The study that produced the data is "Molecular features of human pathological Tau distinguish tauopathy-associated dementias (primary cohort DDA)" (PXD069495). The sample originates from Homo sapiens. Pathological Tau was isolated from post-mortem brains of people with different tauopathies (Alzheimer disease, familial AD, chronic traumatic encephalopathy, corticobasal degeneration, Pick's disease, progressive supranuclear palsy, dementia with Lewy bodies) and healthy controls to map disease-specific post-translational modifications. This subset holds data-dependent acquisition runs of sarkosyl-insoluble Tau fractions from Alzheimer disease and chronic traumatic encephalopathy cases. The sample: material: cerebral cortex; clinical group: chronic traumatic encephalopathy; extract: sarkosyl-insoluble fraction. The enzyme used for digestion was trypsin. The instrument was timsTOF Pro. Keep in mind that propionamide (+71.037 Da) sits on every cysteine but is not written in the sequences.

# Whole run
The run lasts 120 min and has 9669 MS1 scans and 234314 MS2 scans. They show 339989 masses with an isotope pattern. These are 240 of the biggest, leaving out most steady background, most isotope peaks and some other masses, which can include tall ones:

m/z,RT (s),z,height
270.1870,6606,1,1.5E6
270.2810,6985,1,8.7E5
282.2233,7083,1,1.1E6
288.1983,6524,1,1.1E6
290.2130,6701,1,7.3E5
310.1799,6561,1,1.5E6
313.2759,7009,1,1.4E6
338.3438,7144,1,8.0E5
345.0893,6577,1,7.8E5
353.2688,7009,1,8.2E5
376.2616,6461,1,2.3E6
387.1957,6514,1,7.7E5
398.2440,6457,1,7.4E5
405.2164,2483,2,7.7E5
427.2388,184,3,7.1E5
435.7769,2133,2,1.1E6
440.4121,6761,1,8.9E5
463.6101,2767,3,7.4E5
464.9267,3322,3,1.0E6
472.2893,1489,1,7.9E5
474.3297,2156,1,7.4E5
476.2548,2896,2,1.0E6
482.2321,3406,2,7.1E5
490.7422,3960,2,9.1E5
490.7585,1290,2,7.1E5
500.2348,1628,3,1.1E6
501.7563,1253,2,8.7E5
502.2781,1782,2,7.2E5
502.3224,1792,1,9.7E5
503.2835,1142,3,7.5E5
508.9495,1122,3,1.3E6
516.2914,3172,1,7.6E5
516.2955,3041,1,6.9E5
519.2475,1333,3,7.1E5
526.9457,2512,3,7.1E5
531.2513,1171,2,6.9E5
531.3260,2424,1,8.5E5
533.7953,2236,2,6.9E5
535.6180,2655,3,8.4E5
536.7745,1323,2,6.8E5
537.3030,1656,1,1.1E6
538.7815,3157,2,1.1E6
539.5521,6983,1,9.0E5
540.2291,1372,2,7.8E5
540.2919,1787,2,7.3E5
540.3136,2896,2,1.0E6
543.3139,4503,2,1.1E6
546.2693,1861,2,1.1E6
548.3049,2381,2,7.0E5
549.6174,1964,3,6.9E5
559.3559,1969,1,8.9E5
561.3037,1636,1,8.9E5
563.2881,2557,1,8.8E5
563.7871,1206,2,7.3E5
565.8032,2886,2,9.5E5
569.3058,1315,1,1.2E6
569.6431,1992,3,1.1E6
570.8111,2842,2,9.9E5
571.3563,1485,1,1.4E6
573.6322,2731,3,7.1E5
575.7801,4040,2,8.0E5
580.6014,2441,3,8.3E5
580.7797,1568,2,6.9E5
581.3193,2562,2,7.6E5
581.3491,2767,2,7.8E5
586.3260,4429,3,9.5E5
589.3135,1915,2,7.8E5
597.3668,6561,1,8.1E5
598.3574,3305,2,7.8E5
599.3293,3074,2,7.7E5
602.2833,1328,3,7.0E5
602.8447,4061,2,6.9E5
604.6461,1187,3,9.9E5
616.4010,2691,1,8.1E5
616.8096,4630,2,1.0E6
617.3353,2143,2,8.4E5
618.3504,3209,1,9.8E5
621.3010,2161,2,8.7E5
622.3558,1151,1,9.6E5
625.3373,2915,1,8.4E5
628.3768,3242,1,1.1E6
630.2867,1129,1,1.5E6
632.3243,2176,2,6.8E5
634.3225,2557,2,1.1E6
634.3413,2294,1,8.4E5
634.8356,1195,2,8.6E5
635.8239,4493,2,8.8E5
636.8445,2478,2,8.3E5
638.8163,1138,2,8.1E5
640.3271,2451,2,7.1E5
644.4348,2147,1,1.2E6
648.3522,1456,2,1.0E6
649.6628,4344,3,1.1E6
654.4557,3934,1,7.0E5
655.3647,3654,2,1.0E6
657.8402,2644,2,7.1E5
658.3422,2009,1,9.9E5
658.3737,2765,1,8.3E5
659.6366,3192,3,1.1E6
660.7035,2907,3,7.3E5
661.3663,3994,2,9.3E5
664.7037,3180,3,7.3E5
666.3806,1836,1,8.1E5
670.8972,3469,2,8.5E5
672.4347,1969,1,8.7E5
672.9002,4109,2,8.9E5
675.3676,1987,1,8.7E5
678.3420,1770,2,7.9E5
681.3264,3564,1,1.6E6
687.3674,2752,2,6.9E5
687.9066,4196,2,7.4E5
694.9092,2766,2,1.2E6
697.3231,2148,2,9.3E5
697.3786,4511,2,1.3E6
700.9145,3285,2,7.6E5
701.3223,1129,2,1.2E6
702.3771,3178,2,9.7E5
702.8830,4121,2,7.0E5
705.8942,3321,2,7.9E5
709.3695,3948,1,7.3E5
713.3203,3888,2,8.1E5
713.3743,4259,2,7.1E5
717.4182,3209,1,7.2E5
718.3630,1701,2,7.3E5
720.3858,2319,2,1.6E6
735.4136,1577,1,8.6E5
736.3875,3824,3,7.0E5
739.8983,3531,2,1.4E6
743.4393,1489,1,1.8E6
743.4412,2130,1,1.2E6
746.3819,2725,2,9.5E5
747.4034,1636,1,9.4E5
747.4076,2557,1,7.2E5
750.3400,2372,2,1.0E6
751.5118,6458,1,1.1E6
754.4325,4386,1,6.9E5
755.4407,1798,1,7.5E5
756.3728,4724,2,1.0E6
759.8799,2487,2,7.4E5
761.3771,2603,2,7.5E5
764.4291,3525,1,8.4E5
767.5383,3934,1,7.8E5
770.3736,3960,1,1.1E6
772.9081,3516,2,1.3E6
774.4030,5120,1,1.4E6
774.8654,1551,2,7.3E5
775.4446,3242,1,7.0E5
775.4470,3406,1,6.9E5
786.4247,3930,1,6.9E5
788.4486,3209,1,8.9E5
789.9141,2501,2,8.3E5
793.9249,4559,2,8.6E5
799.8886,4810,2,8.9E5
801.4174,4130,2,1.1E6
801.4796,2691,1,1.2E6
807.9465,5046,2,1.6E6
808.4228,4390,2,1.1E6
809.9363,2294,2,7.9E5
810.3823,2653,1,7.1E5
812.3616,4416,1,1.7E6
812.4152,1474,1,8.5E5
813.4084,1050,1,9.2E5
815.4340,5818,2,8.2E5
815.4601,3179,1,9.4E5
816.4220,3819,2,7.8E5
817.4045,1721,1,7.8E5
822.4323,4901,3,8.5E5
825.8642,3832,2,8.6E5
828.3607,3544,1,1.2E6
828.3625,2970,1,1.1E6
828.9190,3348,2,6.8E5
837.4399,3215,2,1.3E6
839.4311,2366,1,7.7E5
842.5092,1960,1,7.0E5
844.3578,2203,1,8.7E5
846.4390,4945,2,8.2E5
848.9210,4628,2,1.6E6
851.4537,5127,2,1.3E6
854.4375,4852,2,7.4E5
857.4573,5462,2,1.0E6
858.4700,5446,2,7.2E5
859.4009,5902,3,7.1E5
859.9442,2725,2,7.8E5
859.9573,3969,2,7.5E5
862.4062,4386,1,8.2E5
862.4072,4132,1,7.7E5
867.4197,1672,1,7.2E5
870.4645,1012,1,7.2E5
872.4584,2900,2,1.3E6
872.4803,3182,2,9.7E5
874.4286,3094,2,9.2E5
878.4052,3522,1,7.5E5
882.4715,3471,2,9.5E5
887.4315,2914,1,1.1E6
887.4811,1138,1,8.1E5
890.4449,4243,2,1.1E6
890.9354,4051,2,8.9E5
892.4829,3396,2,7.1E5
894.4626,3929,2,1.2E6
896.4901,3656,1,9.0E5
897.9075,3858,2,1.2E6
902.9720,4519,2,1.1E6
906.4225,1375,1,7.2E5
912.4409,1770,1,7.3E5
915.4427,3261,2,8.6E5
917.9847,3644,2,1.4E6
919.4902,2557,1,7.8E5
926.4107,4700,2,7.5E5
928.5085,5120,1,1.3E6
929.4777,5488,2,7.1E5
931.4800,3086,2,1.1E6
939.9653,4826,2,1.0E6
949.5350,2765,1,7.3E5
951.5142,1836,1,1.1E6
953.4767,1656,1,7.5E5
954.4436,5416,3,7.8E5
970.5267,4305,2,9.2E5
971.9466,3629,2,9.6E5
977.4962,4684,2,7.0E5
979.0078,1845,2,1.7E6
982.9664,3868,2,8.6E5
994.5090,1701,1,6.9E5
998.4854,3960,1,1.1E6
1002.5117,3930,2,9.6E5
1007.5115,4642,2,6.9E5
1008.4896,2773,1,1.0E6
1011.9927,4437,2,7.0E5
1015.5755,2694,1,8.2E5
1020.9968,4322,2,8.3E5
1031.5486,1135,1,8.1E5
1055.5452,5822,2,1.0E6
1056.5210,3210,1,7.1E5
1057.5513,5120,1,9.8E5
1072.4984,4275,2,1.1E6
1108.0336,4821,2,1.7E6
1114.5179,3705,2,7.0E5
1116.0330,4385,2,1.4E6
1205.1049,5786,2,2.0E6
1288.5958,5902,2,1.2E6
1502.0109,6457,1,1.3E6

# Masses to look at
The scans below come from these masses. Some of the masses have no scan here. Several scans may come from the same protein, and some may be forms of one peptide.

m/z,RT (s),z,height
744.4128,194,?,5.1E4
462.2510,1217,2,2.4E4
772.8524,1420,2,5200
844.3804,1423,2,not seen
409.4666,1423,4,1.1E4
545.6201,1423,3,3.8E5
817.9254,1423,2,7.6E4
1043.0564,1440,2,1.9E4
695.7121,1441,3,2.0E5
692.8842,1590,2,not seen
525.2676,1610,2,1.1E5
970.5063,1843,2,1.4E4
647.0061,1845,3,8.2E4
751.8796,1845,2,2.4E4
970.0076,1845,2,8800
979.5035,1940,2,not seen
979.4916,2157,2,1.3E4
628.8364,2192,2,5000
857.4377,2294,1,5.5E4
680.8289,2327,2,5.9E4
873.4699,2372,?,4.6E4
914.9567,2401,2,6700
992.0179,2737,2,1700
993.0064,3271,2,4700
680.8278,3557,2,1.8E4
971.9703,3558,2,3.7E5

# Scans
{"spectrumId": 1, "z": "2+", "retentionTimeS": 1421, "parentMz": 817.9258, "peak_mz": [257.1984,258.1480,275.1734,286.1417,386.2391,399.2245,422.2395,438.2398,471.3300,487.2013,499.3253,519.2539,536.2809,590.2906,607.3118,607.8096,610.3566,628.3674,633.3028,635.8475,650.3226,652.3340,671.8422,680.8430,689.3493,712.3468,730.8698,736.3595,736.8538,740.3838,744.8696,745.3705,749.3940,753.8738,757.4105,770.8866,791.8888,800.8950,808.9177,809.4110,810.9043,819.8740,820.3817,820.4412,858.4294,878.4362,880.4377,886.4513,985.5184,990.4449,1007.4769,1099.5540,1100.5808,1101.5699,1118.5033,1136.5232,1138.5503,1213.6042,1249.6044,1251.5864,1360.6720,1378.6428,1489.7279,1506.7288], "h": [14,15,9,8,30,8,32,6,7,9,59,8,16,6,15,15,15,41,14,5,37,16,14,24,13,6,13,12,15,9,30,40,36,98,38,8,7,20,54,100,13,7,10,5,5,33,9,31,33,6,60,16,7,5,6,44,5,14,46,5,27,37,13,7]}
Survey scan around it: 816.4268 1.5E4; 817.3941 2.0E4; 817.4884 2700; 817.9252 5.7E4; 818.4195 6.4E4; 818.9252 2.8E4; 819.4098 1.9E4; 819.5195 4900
Putative peptide: KKELEEEVNNFQK
How sure: secure
Source protein: Septin-11 (SEPTIN11, Q9NVA2)
Fragment assignments: 257.20 [b(2)] | 258.15 [y(2)-17] | 275.17 [y(2)] | 386.24 [b(3)] | 422.24 [y(3)] | 471.33 [a(4)] | 487.20 [internal EEEV] | 499.33 [b(4)] | 519.25 [y(4)-17] | 536.28 [y(4)] | 607.31 [b(10)^2] | 607.81 [b(10)^2 isotope] | 610.36 [b(5)-18] | 628.37 [b(5)] | 633.30 [y(5)-17] | 650.32 [y(5)] | 671.84 [b(11)-18^2] | 680.84 [b(11)^2] | 736.36 [b(12)-17^2] | 740.38 [b(6)-17] | 744.87 [b(12)^2] | 745.37 [y(12)-17^2] | 749.39 [y(6)] | 753.87 [y(12)^2] | 757.41 [b(6)] | 808.92 [prec-18^2] | 809.41 [prec-17^2] | 878.44 [y(7)] | 886.45 [b(7)] | 985.52 [b(8)] | 990.44 [y(8)-17] | 1007.48 [y(8)] | 1099.55 [b(9)] | 1118.50 [y(9)-18] | 1136.52 [y(9)] | 1213.60 [b(10)] | 1249.60 [y(10)] | 1360.67 [b(11)] | 1378.64 [y(11)] | 1489.73 [y(12)-17] | 1506.73 [y(12)]

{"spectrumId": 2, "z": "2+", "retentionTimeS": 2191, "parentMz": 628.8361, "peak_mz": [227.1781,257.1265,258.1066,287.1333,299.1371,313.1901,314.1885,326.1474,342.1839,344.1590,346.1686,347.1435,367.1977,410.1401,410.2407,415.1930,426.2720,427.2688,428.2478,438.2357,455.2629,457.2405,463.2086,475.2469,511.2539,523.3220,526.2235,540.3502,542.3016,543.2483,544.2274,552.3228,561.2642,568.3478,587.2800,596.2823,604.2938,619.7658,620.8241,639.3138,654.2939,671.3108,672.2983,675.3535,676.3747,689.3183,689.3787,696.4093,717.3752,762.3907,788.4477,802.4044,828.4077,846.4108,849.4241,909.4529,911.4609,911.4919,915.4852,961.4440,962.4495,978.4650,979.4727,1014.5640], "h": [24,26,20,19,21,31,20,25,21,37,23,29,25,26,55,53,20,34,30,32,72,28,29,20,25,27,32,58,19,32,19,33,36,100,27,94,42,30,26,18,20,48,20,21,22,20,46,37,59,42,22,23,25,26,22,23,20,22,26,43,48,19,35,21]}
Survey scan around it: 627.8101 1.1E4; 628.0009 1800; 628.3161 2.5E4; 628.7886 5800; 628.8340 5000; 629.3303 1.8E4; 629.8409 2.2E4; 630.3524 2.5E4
Putative peptide: AAAQLLQSQAQQ
How sure: probable
Source protein: Septin-11 (SEPTIN11, Q9NVA2)
Fragment assignments: 257.13 [y(2)-18] | 258.11 [y(2)-17] | 287.13 [internal SQA] | 313.19 [internal AQL] | 326.15 [internal QSQ-18] | 342.18 [b(4)] | 344.16 [internal QSQ] | 346.17 [y(3)] | 415.19 [internal QSQA] | 426.27 [internal AQLL] | 427.27 [a(5)] | 438.24 [b(5)-17] | 455.26 [b(5)] | 457.24 [internal LQSQ] | 540.35 [a(6)] | 543.25 [y(5)-18] | 544.23 [y(5)-17] | 561.26 [y(5)] | 568.35 [b(6)] | 671.31 [y(6)-18] | 672.30 [y(6)-17] | 689.32 [y(6)] | 696.41 [b(7)] | 802.40 [y(7)] | 911.49 [b(9)] | 915.49 [y(8)]

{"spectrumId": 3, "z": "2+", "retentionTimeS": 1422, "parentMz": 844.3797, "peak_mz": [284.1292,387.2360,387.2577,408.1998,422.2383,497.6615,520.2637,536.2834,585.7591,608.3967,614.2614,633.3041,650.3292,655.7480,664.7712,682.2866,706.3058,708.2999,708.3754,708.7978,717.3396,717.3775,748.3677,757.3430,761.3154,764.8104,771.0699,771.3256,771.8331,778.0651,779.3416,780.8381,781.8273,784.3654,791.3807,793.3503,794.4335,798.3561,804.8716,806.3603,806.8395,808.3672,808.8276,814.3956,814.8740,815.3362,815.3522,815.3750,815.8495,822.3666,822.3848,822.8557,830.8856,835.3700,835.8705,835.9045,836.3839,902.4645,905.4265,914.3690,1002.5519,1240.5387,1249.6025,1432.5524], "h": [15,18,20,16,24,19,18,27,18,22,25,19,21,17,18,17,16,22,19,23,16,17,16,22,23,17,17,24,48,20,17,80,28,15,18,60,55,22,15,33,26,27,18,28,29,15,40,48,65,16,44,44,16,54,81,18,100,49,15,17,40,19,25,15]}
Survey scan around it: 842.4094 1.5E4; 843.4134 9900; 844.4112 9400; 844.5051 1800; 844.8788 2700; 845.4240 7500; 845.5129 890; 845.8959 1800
Putative peptide: KKELEEEVNNFQK plus an iron(III) ion in place of three protons (+52.911 Da), site not determined
How sure: outside chance
Source protein: Septin-11 (SEPTIN11, Q9NVA2), if the peptide is right
Fragment assignments: 422.24 [y(3)] | 536.28 [y(4)] | 633.30 [y(5)-17] | 650.33 [y(5)] | 771.33 [b(12)^2] | 835.37 [prec-18^2] | 835.87 [prec-17^2] | 1249.60 [y(10)]

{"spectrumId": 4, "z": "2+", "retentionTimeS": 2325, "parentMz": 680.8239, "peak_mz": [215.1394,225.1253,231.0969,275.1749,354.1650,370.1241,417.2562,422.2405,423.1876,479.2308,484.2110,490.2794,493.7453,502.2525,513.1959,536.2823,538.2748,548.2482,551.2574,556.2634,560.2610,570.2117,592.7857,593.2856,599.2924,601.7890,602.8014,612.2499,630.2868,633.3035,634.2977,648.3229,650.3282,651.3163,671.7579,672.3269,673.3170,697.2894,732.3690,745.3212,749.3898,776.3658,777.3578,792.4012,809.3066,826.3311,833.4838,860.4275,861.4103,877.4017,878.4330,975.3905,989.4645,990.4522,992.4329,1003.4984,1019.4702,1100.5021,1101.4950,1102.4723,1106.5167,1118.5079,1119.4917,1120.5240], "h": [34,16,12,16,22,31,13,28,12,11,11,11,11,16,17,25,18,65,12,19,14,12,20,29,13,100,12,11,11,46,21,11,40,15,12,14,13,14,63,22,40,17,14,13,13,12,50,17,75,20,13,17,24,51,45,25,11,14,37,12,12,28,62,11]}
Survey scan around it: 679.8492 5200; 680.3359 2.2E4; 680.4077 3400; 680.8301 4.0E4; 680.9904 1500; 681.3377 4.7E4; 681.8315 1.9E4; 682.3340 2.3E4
Compared with scan 1, the neutral mass is about 274.20 Da lighter. Shared peaks include that scan's y(2), y(3), y(4), y(5), y(6) and y(7). Moved by the same mass: that scan's b(7) to 612.25 (b(5) here).
Putative peptide: ELEE[Dehydrated]EVNNFQK
How sure: uncertain
Lower-ranked matches: ELE[Dehydrated]EEVNNFQK, outside chance; ELEEE[Dehydrated]VNNFQK, outside chance
Source protein: Septin-11 (SEPTIN11, Q9NVA2)
Fragment assignments, assuming the first: 215.14 [a(2)] | 225.13 [b(2)-18] | 275.17 [y(2)] | 354.17 [b(3)-18] | 370.12 [internal EE[Dehydrated]E] | 422.24 [y(3)] | 536.28 [y(4)] | 612.25 [b(5)] | 633.30 [y(5)-17] | 650.33 [y(5)] | 732.37 [y(6)-17] | 749.39 [y(6)] | 860.43 [y(7)-18] | 861.41 [y(7)-17] | 878.43 [y(7)] | 989.46 [y(8)] | 1100.50 [y(9)-18] | 1101.50 [y(9)-17] | 1118.51 [y(9)]

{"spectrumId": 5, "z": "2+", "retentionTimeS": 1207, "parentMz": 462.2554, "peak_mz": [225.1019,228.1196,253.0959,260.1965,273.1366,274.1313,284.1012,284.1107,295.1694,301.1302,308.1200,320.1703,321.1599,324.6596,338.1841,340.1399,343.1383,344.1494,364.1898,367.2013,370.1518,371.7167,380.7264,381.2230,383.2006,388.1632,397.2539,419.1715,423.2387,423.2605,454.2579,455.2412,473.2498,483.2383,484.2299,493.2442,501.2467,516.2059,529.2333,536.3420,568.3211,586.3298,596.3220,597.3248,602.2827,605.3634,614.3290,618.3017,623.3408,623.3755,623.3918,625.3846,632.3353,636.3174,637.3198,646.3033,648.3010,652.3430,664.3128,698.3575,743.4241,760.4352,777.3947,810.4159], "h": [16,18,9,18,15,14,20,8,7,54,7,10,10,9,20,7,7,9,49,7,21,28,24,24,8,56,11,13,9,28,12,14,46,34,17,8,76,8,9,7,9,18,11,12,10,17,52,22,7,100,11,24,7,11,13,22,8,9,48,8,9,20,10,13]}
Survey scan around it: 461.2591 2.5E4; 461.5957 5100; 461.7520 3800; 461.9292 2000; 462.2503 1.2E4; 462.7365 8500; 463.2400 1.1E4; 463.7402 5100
Putative peptide: YHSLYLK
How sure: secure
Source protein: Large ribosomal subunit protein eL19 (RPL19, P84098)
Fragment assignments: 260.20 [y(2)] | 273.14 [a(2)] | 301.13 [b(2)] | 320.17 [internal HSL-18] | 338.18 [internal HSL] | 364.19 [internal SLY] | 370.15 [b(3)-18] | 371.72 [y(6)-18^2] | 380.73 [y(6)^2] | 388.16 [b(3)] | 423.26 [y(3)] | 473.25 [a(4)] | 483.24 [b(4)-18] | 501.25 [b(4)] | 536.34 [y(4)] | 605.36 [y(5)-18] | 623.38 [y(5)] | 636.32 [a(5)] | 646.30 [b(5)-18] | 664.31 [b(5)] | 760.44 [y(6)] | 777.39 [b(6)]

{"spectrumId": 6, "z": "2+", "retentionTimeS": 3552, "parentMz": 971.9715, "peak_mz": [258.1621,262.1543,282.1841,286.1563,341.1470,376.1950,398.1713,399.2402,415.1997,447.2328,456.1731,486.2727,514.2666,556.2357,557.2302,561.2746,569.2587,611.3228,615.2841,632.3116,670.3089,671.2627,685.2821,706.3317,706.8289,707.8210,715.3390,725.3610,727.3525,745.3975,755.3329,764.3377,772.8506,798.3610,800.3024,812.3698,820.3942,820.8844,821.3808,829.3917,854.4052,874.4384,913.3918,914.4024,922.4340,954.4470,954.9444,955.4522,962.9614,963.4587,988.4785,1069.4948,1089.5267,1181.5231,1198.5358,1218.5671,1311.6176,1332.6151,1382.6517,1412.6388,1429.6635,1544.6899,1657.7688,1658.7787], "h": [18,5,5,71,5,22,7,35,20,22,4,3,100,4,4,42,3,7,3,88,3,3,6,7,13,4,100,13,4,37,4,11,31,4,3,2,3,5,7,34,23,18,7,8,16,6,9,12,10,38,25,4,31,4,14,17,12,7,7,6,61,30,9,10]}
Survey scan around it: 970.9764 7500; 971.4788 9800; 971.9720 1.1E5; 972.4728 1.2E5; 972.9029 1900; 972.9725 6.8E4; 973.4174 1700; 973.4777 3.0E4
Putative peptide: VWLDPNETNEIANANSR
How sure: secure
Source protein: Large ribosomal subunit protein eL19 (RPL19, P84098)
Fragment assignments: 258.16 [a(2)] | 262.15 [y(2)] | 286.16 [b(2)] | 341.15 [internal PNE] | 376.20 [y(3)] | 399.24 [b(3)] | 415.20 [internal WLD] | 447.23 [y(4)] | 456.17 [internal DPNE] | 486.27 [a(4)] | 514.27 [b(4)] | 556.24 [internal PNETN] | 561.27 [y(5)] | 611.32 [b(5)] | 615.28 [y(6)-17] | 632.31 [y(6)] | 685.28 [internal PNETNE] | 706.33 [y(13)-18^2] | 706.83 [y(13)-17^2] | 715.34 [y(13)^2] | 725.36 [b(6)] | 745.40 [y(7)] | 764.34 [y(14)-17^2] | 772.85 [y(14)^2] | 820.39 [y(15)-18^2] | 820.88 [y(15)-17^2] | 821.38 [y(15)-17^2 isotope] | 829.39 [y(15)^2] | 854.41 [b(7)] | 874.44 [y(8)] | 922.43 [y(16)^2] | 955.45 [b(8)] | 962.96 [prec-18^2] | 963.46 [prec-17^2] | 988.48 [y(9)] | 1069.49 [b(9)] | 1089.53 [y(10)] | 1181.52 [b(10)-17] | 1198.54 [b(10)] | 1218.57 [y(11)] | 1311.62 [b(11)] | 1332.62 [y(12)] | 1382.65 [b(12)] | 1412.64 [y(13)-17] | 1429.66 [y(13)] | 1544.69 [y(14)] | 1657.77 [y(15)] | 1658.78 [y(15) isotope]

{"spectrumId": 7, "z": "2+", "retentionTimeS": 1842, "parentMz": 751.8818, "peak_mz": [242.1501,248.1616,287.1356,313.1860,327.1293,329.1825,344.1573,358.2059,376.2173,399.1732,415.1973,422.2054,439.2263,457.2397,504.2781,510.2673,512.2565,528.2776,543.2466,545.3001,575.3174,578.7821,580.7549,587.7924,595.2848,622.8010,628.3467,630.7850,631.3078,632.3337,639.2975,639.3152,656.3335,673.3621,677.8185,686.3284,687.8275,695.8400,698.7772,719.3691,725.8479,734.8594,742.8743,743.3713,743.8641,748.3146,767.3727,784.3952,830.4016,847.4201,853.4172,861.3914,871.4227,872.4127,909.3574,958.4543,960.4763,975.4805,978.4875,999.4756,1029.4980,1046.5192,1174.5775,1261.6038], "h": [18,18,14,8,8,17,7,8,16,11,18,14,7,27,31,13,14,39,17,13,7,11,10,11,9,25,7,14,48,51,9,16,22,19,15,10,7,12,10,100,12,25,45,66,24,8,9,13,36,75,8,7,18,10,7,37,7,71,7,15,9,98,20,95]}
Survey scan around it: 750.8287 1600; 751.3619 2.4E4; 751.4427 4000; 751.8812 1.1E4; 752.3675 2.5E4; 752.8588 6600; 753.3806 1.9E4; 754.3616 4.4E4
Putative peptide: LQSQAQQSGAQQTK
How sure: secure
Source protein: Septin-11 (SEPTIN11, Q9NVA2)
Fragment assignments: 242.15 [b(2)] | 248.16 [y(2)] | 287.14 [internal SQA] | 329.18 [b(3)] | 344.16 [internal QSQ] | 358.21 [y(3)-18] | 376.22 [y(3)] | 439.23 [b(4)-18] | 457.24 [b(4)] | 504.28 [y(4)] | 510.27 [b(5)-18] | 528.28 [b(5)] | 575.32 [y(5)] | 578.78 [y(11)-18^2] | 587.79 [y(11)^2] | 622.80 [y(12)-17^2] | 631.31 [y(12)^2] | 632.33 [y(6)] | 639.32 [b(6)-17] | 656.33 [b(6)] | 686.33 [y(13)-18^2] | 719.37 [y(7)] | 742.87 [prec-18^2] | 743.37 [prec-17^2] | 767.37 [b(7)-17] | 784.40 [b(7)] | 830.40 [y(8)-17] | 847.42 [y(8)] | 853.42 [b(8)-18] | 871.42 [b(8)] | 958.45 [y(9)-17] | 975.48 [y(9)] | 999.48 [b(10)] | 1029.50 [y(10)-17] | 1046.52 [y(10)] | 1174.58 [y(11)] | 1261.60 [y(12)]

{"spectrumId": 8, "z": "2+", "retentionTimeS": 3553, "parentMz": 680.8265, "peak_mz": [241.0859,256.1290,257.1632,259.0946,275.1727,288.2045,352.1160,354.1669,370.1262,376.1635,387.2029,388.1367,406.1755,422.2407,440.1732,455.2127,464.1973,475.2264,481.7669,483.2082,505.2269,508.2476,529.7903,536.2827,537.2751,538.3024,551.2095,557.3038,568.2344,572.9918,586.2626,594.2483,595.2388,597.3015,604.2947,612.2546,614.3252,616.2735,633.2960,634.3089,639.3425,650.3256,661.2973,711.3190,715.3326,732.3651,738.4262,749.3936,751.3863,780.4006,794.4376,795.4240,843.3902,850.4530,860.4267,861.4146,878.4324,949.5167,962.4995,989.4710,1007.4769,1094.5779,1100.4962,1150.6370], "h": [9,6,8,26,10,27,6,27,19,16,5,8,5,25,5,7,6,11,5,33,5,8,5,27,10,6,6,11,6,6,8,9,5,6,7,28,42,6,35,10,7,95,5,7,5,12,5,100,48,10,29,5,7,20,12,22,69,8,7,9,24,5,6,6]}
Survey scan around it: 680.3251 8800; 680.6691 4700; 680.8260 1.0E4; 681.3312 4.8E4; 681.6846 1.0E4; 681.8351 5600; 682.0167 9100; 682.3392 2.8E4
Against scan 1, the neutral mass is about 274.20 Da lighter. Shared peaks include that scan's y(2), y(3), y(4), y(5), y(6), y(7) and y(8). Moved by the same mass: scan 1's b(5) to 354.17 (b(3) here), b(6) to 483.21 (b(4) here), b(7) to 612.25 (b(5) here), b(8) to 711.32 (b(6) here).
Putative peptide: ELE[Dehydrated]EEVNNFQK
How sure: favoured
Lower-ranked matches: E[Dehydrated]LEEEVNNFQK, outside chance
Source protein: Septin-11 (SEPTIN11, Q9NVA2)
Fragment assignments, assuming the first: 257.16 [y(2)-18] | 259.09 [internal EE] | 275.17 [y(2)] | 352.12 [internal E[Dehydrated]EE-18] | 354.17 [b(3)] | 370.13 [internal E[Dehydrated]EE] | 376.16 [internal NNF] | 422.24 [y(3)] | 455.21 [a(4)] | 475.23 [internal VNNF] | 483.21 [b(4)] | 536.28 [y(4)] | 594.25 [b(5)-18] | 612.25 [b(5)] | 633.30 [y(5)-17] | 650.33 [y(5)] | 711.32 [b(6)] | 732.37 [y(6)-17] | 749.39 [y(6)] | 860.43 [y(7)-18] | 861.41 [y(7)-17] | 878.43 [y(7)] | 989.47 [y(8)-18] | 1007.48 [y(8)] | 1100.50 [y(9)-18]

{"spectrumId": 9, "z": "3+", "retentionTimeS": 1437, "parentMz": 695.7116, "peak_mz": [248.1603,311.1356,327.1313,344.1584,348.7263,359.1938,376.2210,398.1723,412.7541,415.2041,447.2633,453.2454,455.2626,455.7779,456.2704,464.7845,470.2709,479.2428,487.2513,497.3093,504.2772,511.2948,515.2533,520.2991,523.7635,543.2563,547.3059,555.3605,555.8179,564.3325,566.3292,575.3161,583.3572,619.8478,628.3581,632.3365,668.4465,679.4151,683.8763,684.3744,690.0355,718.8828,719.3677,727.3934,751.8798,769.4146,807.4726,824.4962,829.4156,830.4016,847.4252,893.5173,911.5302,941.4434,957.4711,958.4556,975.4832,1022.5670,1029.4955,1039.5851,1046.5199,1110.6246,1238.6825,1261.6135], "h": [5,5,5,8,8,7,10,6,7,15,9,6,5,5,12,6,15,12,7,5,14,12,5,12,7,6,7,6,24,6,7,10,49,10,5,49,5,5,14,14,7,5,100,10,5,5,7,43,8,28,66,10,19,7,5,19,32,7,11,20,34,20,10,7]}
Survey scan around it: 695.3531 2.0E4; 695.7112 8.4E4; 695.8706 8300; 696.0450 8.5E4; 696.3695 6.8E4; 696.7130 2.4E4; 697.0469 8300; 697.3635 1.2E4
Compared with scan 7, the neutral mass is about 582.36 Da heavier. Shared peaks include that scan's y(4), y(5), y(6), y(7), y(8), y(9), y(10) and y(12). Moved by the same mass: scan 7's b(2) to 824.50 (b(8) here), b(3) to 911.53 (b(9) here), b(4) to 1039.59 (b(10) here), b(5) to 1110.62 (b(11) here), b(6) to 1238.68 (b(12) here).
Putative peptide: KAAAQLLQSQAQQSGAQQTK
How sure: secure
Source protein: Septin-11 (SEPTIN11, Q9NVA2)
Fragment assignments: 248.16 [y(2)] | 344.16 [internal QSQ] | 348.73 [b(7)^2] | 359.19 [y(3)-17] | 376.22 [y(3)] | 412.75 [b(8)^2] | 447.26 [b(9)-18^2] | 453.25 [b(5)-17] | 456.27 [b(9)^2] | 470.27 [b(5)] | 479.24 [y(9)-18^2] | 487.25 [y(4)-17] | 504.28 [y(4)] | 511.29 [b(10)-18^2] | 515.25 [y(10)-17^2] | 520.30 [b(10)^2] | 523.76 [y(10)^2] | 547.31 [b(11)-17^2] | 555.36 [a(6)] | 555.82 [b(11)^2] | 566.33 [b(6)-17] | 575.32 [y(5)] | 583.36 [b(6)] | 619.85 [b(12)^2] | 632.34 [y(6)] | 679.42 [b(7)-17] | 683.88 [b(13)^2] | 684.37 [b(13)^2 isotope] | 690.04 [prec-17^3] | 718.88 [b(14)-17^2] | 719.37 [y(7)] | 727.39 [b(14)^2] | 751.88 [y(14)^2] | 807.47 [b(8)-17] | 824.50 [b(8)] | 829.42 [y(8)-18] | 830.40 [y(8)-17] | 847.43 [y(8)] | 893.52 [b(9)-18] | 911.53 [b(9)] | 957.47 [y(9)-18] | 958.46 [y(9)-17] | 975.48 [y(9)] | 1022.57 [b(10)-17] | 1029.50 [y(10)-17] | 1039.59 [b(10)] | 1046.52 [y(10)] | 1110.62 [b(11)] | 1238.68 [b(12)] | 1261.61 [y(12)]

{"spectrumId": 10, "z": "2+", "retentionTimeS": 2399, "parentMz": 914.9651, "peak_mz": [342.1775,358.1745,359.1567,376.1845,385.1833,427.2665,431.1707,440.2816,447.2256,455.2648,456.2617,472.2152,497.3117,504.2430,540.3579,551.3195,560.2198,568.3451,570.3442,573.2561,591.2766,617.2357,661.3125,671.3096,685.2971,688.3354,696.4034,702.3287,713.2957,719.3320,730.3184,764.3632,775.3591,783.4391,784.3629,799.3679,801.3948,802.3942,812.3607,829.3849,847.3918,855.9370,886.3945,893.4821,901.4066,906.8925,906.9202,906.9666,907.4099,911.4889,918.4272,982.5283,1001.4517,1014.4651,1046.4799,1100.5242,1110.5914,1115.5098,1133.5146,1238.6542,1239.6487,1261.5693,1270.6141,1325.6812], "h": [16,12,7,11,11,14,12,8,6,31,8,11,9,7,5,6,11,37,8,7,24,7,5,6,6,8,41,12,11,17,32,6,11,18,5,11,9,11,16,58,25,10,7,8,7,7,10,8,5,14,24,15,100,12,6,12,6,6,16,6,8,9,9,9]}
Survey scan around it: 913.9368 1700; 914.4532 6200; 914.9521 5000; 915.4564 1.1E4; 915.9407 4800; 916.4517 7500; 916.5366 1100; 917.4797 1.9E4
Against scan 2, this peptide measures about 572.26 Da heavier. Recurring here: scan 2's b(4), b(5), b(6), b(7) and b(9). Moved by the same mass: that scan's y(3) to 918.43 (y(9) here), y(5) to 1133.51 (y(11) here), y(6) to 1261.57 (y(12) here).
Putative peptide: AAAQLLQSQAQQSGAQQT
How sure: secure
Source protein: Septin-11 (SEPTIN11, Q9NVA2)
Fragment assignments: 342.18 [b(4)] | 358.17 [y(3)-18] | 359.16 [y(3)-17] | 376.18 [y(3)] | 385.18 [internal GAQQ] | 427.27 [a(5)] | 447.23 [y(4)] | 455.26 [b(5)] | 504.24 [y(5)] | 551.32 [b(6)-17] | 568.35 [b(6)] | 573.26 [y(6)-18] | 591.28 [y(6)] | 696.40 [b(7)] | 719.33 [y(7)] | 783.44 [b(8)] | 829.38 [y(8)-18] | 847.39 [y(8)] | 893.48 [b(9)-18] | 901.41 [y(9)-17] | 911.49 [b(9)] | 918.43 [y(9)] | 982.53 [b(10)] | 1046.48 [y(10)] | 1110.59 [b(11)] | 1115.51 [y(11)-18] | 1133.51 [y(11)] | 1238.65 [b(12)] | 1239.65 [b(12) isotope] | 1261.57 [y(12)] | 1325.68 [b(13)]

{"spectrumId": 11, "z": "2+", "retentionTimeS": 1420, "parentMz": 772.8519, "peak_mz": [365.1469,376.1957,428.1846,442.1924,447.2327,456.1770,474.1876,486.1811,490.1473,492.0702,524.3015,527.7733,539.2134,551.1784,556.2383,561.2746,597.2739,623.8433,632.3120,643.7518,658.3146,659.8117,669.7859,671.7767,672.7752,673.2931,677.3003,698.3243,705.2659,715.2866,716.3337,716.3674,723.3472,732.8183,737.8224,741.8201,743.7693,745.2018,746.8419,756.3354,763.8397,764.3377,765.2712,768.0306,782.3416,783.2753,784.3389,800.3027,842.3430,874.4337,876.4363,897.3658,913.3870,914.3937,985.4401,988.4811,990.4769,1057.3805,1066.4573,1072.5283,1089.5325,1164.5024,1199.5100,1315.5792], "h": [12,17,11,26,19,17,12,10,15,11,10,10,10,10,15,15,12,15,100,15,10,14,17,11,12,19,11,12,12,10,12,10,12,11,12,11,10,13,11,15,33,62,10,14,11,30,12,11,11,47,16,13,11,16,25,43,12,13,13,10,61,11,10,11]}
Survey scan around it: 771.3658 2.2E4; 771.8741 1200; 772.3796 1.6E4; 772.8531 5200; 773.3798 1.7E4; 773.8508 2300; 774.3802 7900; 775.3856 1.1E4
Relative to scan 6, this peptide measures about 398.24 Da lighter. Shared peaks include that scan's y(3), y(4), y(5), y(6), y(8), y(9) and y(10). Moved by the same mass: scan 6's b(7) to 456.18 (b(4) here), b(10) to 800.30 (b(7) here), b(11) to 913.39 (b(8) here).
Putative peptide: DPNETNEIANANSR
How sure: secure
Source protein: Large ribosomal subunit protein eL19 (RPL19, P84098)
Fragment assignments: 376.20 [y(3)] | 442.19 [internal PNET] | 447.23 [y(4)] | 456.18 [b(4)] | 539.21 [b(5)-18] | 556.24 [internal PNETN] | 561.27 [y(5)] | 632.31 [y(6)] | 763.84 [prec-18^2] | 764.34 [prec-17^2] | 783.28 [b(7)-17] | 800.30 [b(7)] | 874.43 [y(8)] | 913.39 [b(8)] | 988.48 [y(9)] | 1089.53 [y(10)] | 1315.58 [y(12)-17]

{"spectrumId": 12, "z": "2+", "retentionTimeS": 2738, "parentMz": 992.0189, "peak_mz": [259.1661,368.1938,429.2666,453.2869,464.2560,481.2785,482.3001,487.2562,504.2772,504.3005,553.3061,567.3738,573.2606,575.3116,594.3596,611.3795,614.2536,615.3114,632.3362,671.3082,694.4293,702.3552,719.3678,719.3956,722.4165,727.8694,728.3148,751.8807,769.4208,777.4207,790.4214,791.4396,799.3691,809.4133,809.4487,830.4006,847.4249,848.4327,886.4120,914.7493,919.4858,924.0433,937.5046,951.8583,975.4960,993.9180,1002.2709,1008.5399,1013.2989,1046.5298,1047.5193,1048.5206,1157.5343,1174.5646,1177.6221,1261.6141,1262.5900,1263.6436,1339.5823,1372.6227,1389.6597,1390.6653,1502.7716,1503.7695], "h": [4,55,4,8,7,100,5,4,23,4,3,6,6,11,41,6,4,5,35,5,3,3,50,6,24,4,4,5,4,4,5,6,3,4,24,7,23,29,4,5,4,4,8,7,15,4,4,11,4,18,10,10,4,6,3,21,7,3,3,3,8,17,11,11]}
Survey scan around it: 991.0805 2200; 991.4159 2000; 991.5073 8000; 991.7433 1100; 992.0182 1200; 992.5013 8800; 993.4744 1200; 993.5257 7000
Compared with scan 9, the neutral mass is about 102.09 Da lighter. Shared peaks include scan 9's y(5), y(6), y(7), y(8), y(9), y(10), y(12) and y(14)^2. Shifted by that mass: that scan's b(6) to 481.28 (b(5) here), b(8) to 722.42 (b(7) here), b(9) to 809.45 (b(8) here), b(10) to 937.50 (b(9) here), b(11) to 1008.54 (b(10) here).
Putative peptide: [Delta:H(2)C(2)]-AAAQLLQSQAQQSGAQQTK
How sure: probable
Source protein: Septin-11 (SEPTIN11, Q9NVA2)
Fragment assignments: 368.19 [b(4)] | 464.26 [b(5)-17] | 481.28 [b(5)] | 487.26 [y(4)-17] | 504.28 [y(4)] | 575.31 [y(5)] | 594.36 [b(6)] | 615.31 [y(6)-17] | 632.34 [y(6)] | 702.36 [y(7)-17] | 719.37 [y(7)] | 722.42 [b(7)] | 751.88 [y(14)^2] | 791.44 [b(8)-18] | 809.45 [b(8)] | 830.40 [y(8)-17] | 847.42 [y(8)] | 919.49 [b(9)-18] | 937.50 [b(9)] | 975.50 [y(9)] | 1008.54 [b(10)] | 1046.53 [y(10)] | 1157.53 [y(11)-17] | 1174.56 [y(11)] | 1261.61 [y(12)] | 1372.62 [y(13)-17] | 1389.66 [y(13)] | 1502.77 [y(14)] | 1503.77 [y(14) isotope]

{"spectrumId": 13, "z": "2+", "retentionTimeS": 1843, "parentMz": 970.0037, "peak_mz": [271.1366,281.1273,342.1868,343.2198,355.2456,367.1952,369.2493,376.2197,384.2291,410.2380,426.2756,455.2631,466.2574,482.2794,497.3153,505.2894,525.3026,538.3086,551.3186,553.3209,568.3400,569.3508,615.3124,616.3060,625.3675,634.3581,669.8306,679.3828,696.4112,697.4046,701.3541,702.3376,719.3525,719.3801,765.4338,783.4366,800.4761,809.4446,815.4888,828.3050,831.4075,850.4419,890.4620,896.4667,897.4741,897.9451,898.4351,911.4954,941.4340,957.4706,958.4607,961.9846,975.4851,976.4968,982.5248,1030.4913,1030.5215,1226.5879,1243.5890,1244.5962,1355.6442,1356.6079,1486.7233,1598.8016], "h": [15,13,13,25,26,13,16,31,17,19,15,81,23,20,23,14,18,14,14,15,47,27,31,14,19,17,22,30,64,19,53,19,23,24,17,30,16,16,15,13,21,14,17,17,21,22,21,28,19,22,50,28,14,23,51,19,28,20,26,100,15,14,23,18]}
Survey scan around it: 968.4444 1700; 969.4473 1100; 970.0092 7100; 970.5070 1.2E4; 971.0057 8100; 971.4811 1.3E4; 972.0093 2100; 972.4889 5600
Putative peptide: unknown

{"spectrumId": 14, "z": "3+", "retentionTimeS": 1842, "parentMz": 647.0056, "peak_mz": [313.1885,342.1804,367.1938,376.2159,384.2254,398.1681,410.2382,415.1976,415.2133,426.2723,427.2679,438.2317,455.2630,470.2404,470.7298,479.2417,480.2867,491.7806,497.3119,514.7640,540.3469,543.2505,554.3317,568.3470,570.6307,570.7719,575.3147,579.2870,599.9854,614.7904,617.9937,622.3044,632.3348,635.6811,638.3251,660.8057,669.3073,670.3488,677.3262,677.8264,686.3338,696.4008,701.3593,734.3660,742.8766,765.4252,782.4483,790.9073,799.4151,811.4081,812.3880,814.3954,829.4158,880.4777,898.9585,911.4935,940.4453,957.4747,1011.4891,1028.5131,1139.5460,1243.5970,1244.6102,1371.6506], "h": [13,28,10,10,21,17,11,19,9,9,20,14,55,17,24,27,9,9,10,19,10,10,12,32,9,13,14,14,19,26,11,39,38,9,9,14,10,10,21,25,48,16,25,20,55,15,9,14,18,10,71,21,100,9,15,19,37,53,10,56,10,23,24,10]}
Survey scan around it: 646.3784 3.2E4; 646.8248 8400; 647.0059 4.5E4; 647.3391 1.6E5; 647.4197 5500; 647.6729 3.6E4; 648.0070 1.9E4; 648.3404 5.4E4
Against scan 10, this peptide measures about 110.08 Da heavier. Shared peaks include that scan's b(4), b(5), b(6), b(7) and b(9). Moved by the same mass: scan 10's y(6) to 701.36 (y(7) here), y(7) to 829.42 (y(8) here), y(8) to 957.47 (y(9) here), y(9) to 1028.51 (y(10) here), y(11) to 1243.60 (y(12) here).
Putative peptide: AAAQLLQSQAQQS[Dehydrated]GAQQTK
How sure: probable
Source protein: Septin-11 (SEPTIN11, Q9NVA2)
Fragment assignments: 313.19 [internal AQL] | 342.18 [b(4)] | 376.22 [y(3)] | 384.23 [internal AAQL] | 415.21 [y(8)^2] | 426.27 [internal AQLL] | 427.27 [a(5)] | 438.23 [b(5)-17] | 455.26 [b(5)] | 470.24 [y(9)-18^2] | 470.73 [y(9)-17^2] | 479.24 [y(9)^2] | 514.76 [y(10)^2] | 540.35 [a(6)] | 568.35 [b(6)] | 575.31 [y(5)] | 622.30 [y(12)^2] | 632.33 [y(6)] | 677.33 [y(13)-18^2] | 677.83 [y(13)-17^2] | 686.33 [y(13)^2] | 696.40 [b(7)] | 701.36 [y(7)] | 734.37 [y(14)-17^2] | 742.88 [y(14)^2] | 765.43 [b(8)-18] | 790.91 [y(15)-17^2] | 799.42 [y(15)^2] | 811.41 [y(8)-18] | 812.39 [y(8)-17] | 829.42 [y(8)] | 898.96 [y(17)^2] | 911.49 [b(9)] | 940.45 [y(9)-17] | 957.47 [y(9)] | 1011.49 [y(10)-17] | 1028.51 [y(10)] | 1139.55 [y(11)-17] | 1243.60 [y(12)] | 1244.61 [y(12) isotope] | 1371.65 [y(13)]

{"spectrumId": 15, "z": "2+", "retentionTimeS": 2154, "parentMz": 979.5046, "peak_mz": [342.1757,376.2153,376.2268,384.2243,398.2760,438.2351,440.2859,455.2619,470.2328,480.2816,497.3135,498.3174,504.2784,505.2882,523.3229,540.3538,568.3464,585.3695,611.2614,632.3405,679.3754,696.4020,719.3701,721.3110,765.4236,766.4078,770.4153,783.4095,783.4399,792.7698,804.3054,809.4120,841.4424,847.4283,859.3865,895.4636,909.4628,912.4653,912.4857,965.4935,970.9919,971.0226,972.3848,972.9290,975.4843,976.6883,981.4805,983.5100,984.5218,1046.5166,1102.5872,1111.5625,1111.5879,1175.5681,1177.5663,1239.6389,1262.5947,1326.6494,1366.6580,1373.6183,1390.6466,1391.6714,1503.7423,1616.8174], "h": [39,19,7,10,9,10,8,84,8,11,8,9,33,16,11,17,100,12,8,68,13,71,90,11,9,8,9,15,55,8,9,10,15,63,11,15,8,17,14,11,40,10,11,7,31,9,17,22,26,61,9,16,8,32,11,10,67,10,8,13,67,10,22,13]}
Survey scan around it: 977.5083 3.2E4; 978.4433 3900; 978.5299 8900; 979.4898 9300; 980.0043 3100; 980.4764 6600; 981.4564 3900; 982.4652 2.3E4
Relative to scan 14, this peptide measures about 19.00 Da heavier. Recurring here: that scan's b(4), b(5), b(6), b(7), y(3) and y(6). Shifted by that mass: that scan's y(12) to 1262.59, y(13) to 1390.65.
Putative peptide: AAAQLLQSQ[Deamidated]AQQSGAQQTK
How sure: secure
Source protein: Septin-11 (SEPTIN11, Q9NVA2)
Fragment assignments: 342.18 [b(4)] | 376.22 [y(3)] | 384.22 [internal AAQL] | 438.24 [b(5)-17] | 455.26 [b(5)] | 504.28 [y(4)] | 540.35 [a(6)] | 568.35 [b(6)] | 632.34 [y(6)] | 679.38 [b(7)-17] | 696.40 [b(7)] | 719.37 [y(7)] | 765.42 [b(8)-18] | 766.41 [b(8)-17] | 783.44 [b(8)] | 847.43 [y(8)] | 895.46 [b(9)-17] | 912.49 [b(9)] | 965.49 [b(10)-18] | 970.99 [prec-17^2] | 975.48 [y(9)] | 983.51 [b(10)] | 984.52 [b(10) isotope] | 1046.52 [y(10)] | 1111.56 [b(11)] | 1175.57 [y(11)] | 1239.64 [b(12)] | 1262.59 [y(12)] | 1326.65 [b(13)] | 1366.66 [b(14)-17] | 1373.62 [y(13)-17] | 1390.65 [y(13)] | 1503.74 [y(14)] | 1616.82 [y(15)]

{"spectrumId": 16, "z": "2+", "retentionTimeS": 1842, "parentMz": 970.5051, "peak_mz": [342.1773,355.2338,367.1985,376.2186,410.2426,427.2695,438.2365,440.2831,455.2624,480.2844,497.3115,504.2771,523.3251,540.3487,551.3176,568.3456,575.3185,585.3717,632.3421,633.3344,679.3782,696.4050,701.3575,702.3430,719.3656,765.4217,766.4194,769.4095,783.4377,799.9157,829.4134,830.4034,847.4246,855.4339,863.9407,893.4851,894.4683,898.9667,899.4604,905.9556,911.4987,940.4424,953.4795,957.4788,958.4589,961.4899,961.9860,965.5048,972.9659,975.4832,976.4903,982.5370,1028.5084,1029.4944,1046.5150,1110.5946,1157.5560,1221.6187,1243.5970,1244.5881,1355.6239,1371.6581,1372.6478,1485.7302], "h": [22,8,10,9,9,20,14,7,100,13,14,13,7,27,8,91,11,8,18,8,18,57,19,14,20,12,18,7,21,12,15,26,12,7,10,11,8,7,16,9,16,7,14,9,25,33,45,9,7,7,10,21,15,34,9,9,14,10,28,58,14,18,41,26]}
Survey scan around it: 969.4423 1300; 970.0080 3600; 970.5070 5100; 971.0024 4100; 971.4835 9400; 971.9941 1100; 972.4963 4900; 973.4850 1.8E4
Putative peptide: AAAQLLQSQAQ[Ammonia-loss]QSGAQQTK
How sure: uncertain
Lower-ranked matches: AAAQLLQSQAQQ[Ammonia-loss]SGAQQTK, outside chance
Source protein: Septin-11 (SEPTIN11, Q9NVA2), if the peptide is right
Fragment assignments, assuming the first: 342.18 [b(4)] | 355.23 [internal QLL] | 376.22 [y(3)] | 427.27 [a(5)] | 438.24 [b(5)-17] | 455.26 [b(5)] | 504.28 [y(4)] | 540.35 [a(6)] | 551.32 [b(6)-17] | 568.35 [b(6)] | 575.32 [y(5)] | 632.34 [y(6)] | 679.38 [b(7)-17] | 696.41 [b(7)] | 701.36 [y(7)-18] | 702.34 [y(7)-17] | 719.37 [y(7)] | 765.42 [b(8)-18] | 783.44 [b(8)] | 799.92 [y(15)^2] | 829.41 [y(8)-18] | 830.40 [y(8)-17] | 847.42 [y(8)] | 855.43 [y(16)-17^2] | 863.94 [y(16)^2] | 893.49 [b(9)-18] | 894.47 [b(9)-17] | 899.46 [y(17)^2] | 911.50 [b(9)] | 940.44 [y(9)-18] | 958.46 [y(9)] | 961.49 [prec-18^2] | 961.99 [prec-17^2] | 965.50 [b(10)-17] | 982.54 [b(10)] | 1029.49 [y(10)] | 1157.56 [y(11)] | 1221.62 [b(12)] | 1244.59 [y(12)] | 1355.62 [y(13)-17] | 1372.65 [y(13)] | 1485.73 [y(14)]

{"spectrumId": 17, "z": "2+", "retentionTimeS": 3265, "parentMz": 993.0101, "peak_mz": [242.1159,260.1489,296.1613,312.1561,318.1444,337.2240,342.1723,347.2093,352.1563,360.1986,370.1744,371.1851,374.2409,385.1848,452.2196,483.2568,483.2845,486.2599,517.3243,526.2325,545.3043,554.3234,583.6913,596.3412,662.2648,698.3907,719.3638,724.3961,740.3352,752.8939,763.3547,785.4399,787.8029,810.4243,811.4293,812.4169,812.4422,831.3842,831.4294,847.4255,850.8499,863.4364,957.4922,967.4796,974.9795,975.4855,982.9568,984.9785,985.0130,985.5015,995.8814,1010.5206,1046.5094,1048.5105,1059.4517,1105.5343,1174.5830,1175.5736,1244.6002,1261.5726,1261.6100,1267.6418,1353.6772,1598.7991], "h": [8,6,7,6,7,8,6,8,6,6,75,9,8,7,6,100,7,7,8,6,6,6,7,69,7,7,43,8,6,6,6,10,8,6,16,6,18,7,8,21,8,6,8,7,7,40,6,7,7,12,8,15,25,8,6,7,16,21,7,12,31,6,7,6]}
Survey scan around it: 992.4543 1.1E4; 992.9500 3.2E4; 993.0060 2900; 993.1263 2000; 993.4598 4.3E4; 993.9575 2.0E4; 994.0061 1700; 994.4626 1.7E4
Relative to scan 12, the neutral mass is about 1.98 Da heavier. The peaks in common include that scan's y(7), y(8), y(9), y(10), y(11) and y(12). Shifted by that mass: scan 12's b(4) to 370.17, b(5) to 483.26, b(6) to 596.34, b(7) to 724.40, b(8) to 811.43.
Putative peptide: [Formyl]-AAAQLLQSQAQQSGAQQTK
How sure: probable
Source protein: Septin-11 (SEPTIN11, Q9NVA2)
Fragment assignments: 242.12 [b(3)] | 352.16 [b(4)-18] | 370.17 [b(4)] | 385.18 [internal GAQQ] | 483.26 [b(5)] | 486.26 [y(4)-18] | 596.34 [b(6)] | 719.36 [y(7)] | 724.40 [b(7)] | 811.43 [b(8)] | 847.43 [y(8)] | 863.44 [y(16)-18^2] | 975.49 [y(9)] | 1010.52 [b(10)] | 1046.51 [y(10)] | 1174.58 [y(11)] | 1244.60 [y(12)-17] | 1261.61 [y(12)] | 1353.68 [b(13)] | 1598.80 [y(15)-17]

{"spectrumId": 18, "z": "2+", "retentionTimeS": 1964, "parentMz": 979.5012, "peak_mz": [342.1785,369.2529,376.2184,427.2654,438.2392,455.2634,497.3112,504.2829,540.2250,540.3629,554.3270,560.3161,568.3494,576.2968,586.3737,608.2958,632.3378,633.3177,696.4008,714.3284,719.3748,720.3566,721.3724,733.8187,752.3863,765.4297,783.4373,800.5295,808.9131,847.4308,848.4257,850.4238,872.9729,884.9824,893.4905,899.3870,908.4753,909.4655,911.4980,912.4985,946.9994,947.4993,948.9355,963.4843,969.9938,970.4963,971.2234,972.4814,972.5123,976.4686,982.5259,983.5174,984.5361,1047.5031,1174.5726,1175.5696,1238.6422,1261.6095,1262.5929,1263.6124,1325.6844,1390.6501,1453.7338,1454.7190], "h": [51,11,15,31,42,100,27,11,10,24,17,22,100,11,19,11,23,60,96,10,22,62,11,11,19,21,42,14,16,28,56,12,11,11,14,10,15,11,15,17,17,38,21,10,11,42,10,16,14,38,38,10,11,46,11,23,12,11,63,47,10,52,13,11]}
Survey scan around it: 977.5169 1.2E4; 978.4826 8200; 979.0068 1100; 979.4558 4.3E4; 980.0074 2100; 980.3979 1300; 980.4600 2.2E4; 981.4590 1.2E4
Same precursor as scan 15, but 3 min earlier. A modification may sit on another residue here, which would move the fragments between the two sites. Shared peaks include scan 15's b(5), b(6), b(7), b(8), y(3), y(11), y(12) and y(13).
Putative peptide: AAAQLLQSQAQQSGAQ[Deamidated]QTK
How sure: favoured
Lower-ranked matches: AAAQLLQSQAQ[Deamidated]QSGAQQTK, outside chance; AAAQLLQSQAQQSGAQQ[Deamidated]TK, outside chance
Source protein: Septin-11 (SEPTIN11, Q9NVA2)
Fragment assignments, assuming the first: 342.18 [b(4)] | 376.22 [y(3)] | 427.27 [a(5)] | 438.24 [b(5)-17] | 455.26 [b(5)] | 568.35 [b(6)] | 576.30 [y(5)] | 633.32 [y(6)] | 696.40 [b(7)] | 720.36 [y(7)] | 752.39 [y(14)^2] | 765.43 [b(8)-18] | 783.44 [b(8)] | 808.91 [y(15)^2] | 848.43 [y(8)] | 893.49 [b(9)-18] | 908.48 [y(17)^2] | 911.50 [b(9)] | 970.50 [prec-18^2] | 976.47 [y(9)] | 982.53 [b(10)] | 1047.50 [y(10)] | 1175.57 [y(11)] | 1238.64 [b(12)] | 1262.59 [y(12)] | 1325.68 [b(13)] | 1390.65 [y(13)] | 1453.73 [b(15)]

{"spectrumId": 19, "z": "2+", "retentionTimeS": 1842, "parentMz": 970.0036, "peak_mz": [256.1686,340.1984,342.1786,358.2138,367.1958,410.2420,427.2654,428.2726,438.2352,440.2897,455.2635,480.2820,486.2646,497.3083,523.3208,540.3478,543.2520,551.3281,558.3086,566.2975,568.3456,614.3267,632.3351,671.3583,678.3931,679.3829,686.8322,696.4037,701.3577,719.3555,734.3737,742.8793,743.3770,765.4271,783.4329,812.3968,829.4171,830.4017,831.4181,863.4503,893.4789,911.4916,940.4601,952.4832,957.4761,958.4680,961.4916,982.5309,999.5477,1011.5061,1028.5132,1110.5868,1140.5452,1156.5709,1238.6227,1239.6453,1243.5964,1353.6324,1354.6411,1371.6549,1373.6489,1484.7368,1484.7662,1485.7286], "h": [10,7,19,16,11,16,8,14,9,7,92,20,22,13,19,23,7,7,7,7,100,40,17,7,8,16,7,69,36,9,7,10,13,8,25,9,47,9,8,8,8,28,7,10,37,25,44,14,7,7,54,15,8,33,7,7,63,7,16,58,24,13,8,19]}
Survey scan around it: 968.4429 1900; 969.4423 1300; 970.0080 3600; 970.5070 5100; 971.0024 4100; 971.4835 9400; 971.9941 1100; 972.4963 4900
Putative peptide: unassigned

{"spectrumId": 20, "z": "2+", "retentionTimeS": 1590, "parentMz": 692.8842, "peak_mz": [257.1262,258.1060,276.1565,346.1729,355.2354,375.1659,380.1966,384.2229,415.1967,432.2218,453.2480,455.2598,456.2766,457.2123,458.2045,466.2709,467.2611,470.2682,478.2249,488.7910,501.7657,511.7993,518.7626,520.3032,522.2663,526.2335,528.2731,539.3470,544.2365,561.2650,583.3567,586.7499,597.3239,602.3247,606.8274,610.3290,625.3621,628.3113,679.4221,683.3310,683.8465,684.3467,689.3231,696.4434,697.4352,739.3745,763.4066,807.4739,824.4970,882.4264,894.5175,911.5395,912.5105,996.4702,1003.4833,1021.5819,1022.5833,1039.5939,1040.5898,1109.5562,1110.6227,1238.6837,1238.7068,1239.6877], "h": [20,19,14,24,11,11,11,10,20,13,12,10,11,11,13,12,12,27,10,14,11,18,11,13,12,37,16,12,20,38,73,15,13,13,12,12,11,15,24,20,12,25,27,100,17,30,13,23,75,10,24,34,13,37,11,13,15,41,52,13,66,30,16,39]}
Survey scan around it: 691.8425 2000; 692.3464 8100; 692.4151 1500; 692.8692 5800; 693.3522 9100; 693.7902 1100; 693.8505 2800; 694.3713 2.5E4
Compared with scan 2, this peptide measures about 128.10 Da heavier. Recurring here: that scan's y(3), y(5) and y(6). Shifted by that mass: scan 2's b(4) to 470.27 (b(5) here), b(5) to 583.36 (b(6) here), b(6) to 696.44 (b(7) here), b(7) to 824.50 (b(8) here), b(9) to 1039.59 (b(10) here).
Putative peptide: KAAAQLLQSQAQQ
How sure: secure
Source protein: Septin-11 (SEPTIN11, Q9NVA2)
Fragment assignments: 257.13 [y(2)-18] | 258.11 [y(2)-17] | 346.17 [y(3)] | 355.24 [internal QLL] | 384.22 [internal AAQL] | 415.20 [internal QSQA] | 453.25 [b(5)-17] | 456.28 [b(9)^2] | 457.21 [y(4)-17] | 470.27 [b(5)] | 520.30 [b(10)^2] | 544.24 [y(5)-17] | 561.27 [y(5)] | 583.36 [b(6)] | 679.42 [b(7)-17] | 689.32 [y(6)] | 696.44 [b(7)] | 807.47 [b(8)-17] | 824.50 [b(8)] | 894.52 [b(9)-17] | 911.54 [b(9)] | 1021.58 [b(10)-18] | 1022.58 [b(10)-17] | 1039.59 [b(10)] | 1040.59 [b(10) isotope] | 1110.62 [b(11)] | 1238.68 [b(12)] | 1239.69 [b(12) isotope]

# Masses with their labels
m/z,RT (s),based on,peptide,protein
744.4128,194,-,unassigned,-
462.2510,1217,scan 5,YHSLYLK,RPL19
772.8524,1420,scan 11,DPNETNEIANANSR,RPL19
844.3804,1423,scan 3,KKELEEEVNNFQK + an iron(III) ion in place of three protons (+52.911 Da) (site open) (only a guess),"SEPTIN11, if the peptide is right"
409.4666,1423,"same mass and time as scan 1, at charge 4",KKELEEEVNNFQK,SEPTIN11
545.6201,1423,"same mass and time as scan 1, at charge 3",KKELEEEVNNFQK,SEPTIN11
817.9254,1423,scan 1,KKELEEEVNNFQK,SEPTIN11
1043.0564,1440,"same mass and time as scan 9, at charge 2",KAAAQLLQSQAQQSGAQQTK,SEPTIN11
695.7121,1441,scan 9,KAAAQLLQSQAQQSGAQQTK,SEPTIN11
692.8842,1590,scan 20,KAAAQLLQSQAQQ,SEPTIN11
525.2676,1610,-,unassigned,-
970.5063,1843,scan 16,AAAQLLQSQAQ[Ammonia-loss]QSGAQQTK (only a guess),"SEPTIN11, if the peptide is right"
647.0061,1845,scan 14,AAAQLLQSQAQQS[Dehydrated]GAQQTK,SEPTIN11
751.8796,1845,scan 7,LQSQAQQSGAQQTK,SEPTIN11
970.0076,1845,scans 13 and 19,unassigned,-
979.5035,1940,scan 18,AAAQLLQSQAQQSGAQ[Deamidated]QTK (site uncertain),SEPTIN11
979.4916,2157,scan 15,AAAQLLQSQ[Deamidated]AQQSGAQQTK,SEPTIN11
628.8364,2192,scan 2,AAAQLLQSQAQQ,SEPTIN11
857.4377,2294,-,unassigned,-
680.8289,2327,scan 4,ELEE[Dehydrated]EVNNFQK (site uncertain),SEPTIN11
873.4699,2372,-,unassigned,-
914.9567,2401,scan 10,AAAQLLQSQAQQSGAQQT,SEPTIN11
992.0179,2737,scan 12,[Delta:H(2)C(2)]-AAAQLLQSQAQQSGAQQTK,SEPTIN11
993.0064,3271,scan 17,[Formyl]-AAAQLLQSQAQQSGAQQTK,SEPTIN11
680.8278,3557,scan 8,ELE[Dehydrated]EEVNNFQK (site uncertain),SEPTIN11
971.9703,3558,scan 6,VWLDPNETNEIANANSR,RPL19

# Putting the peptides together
- Scans 1, 2, 4, 7, 8, 9, 10, 12, 14, 15, 17, 18 and 20: 8 peptides of Septin-11 (SEPTIN11, Q9NVA2). These scans cover residues 385-397 and 399-418 of its 429 residues. Scans 3 and 16 may belong here too.
- Scans 5, 6 and 11: 3 peptides of Large ribosomal subunit protein eL19 (RPL19, P84098). These scans cover residues 22-38 and 120-126 of its 196 residues.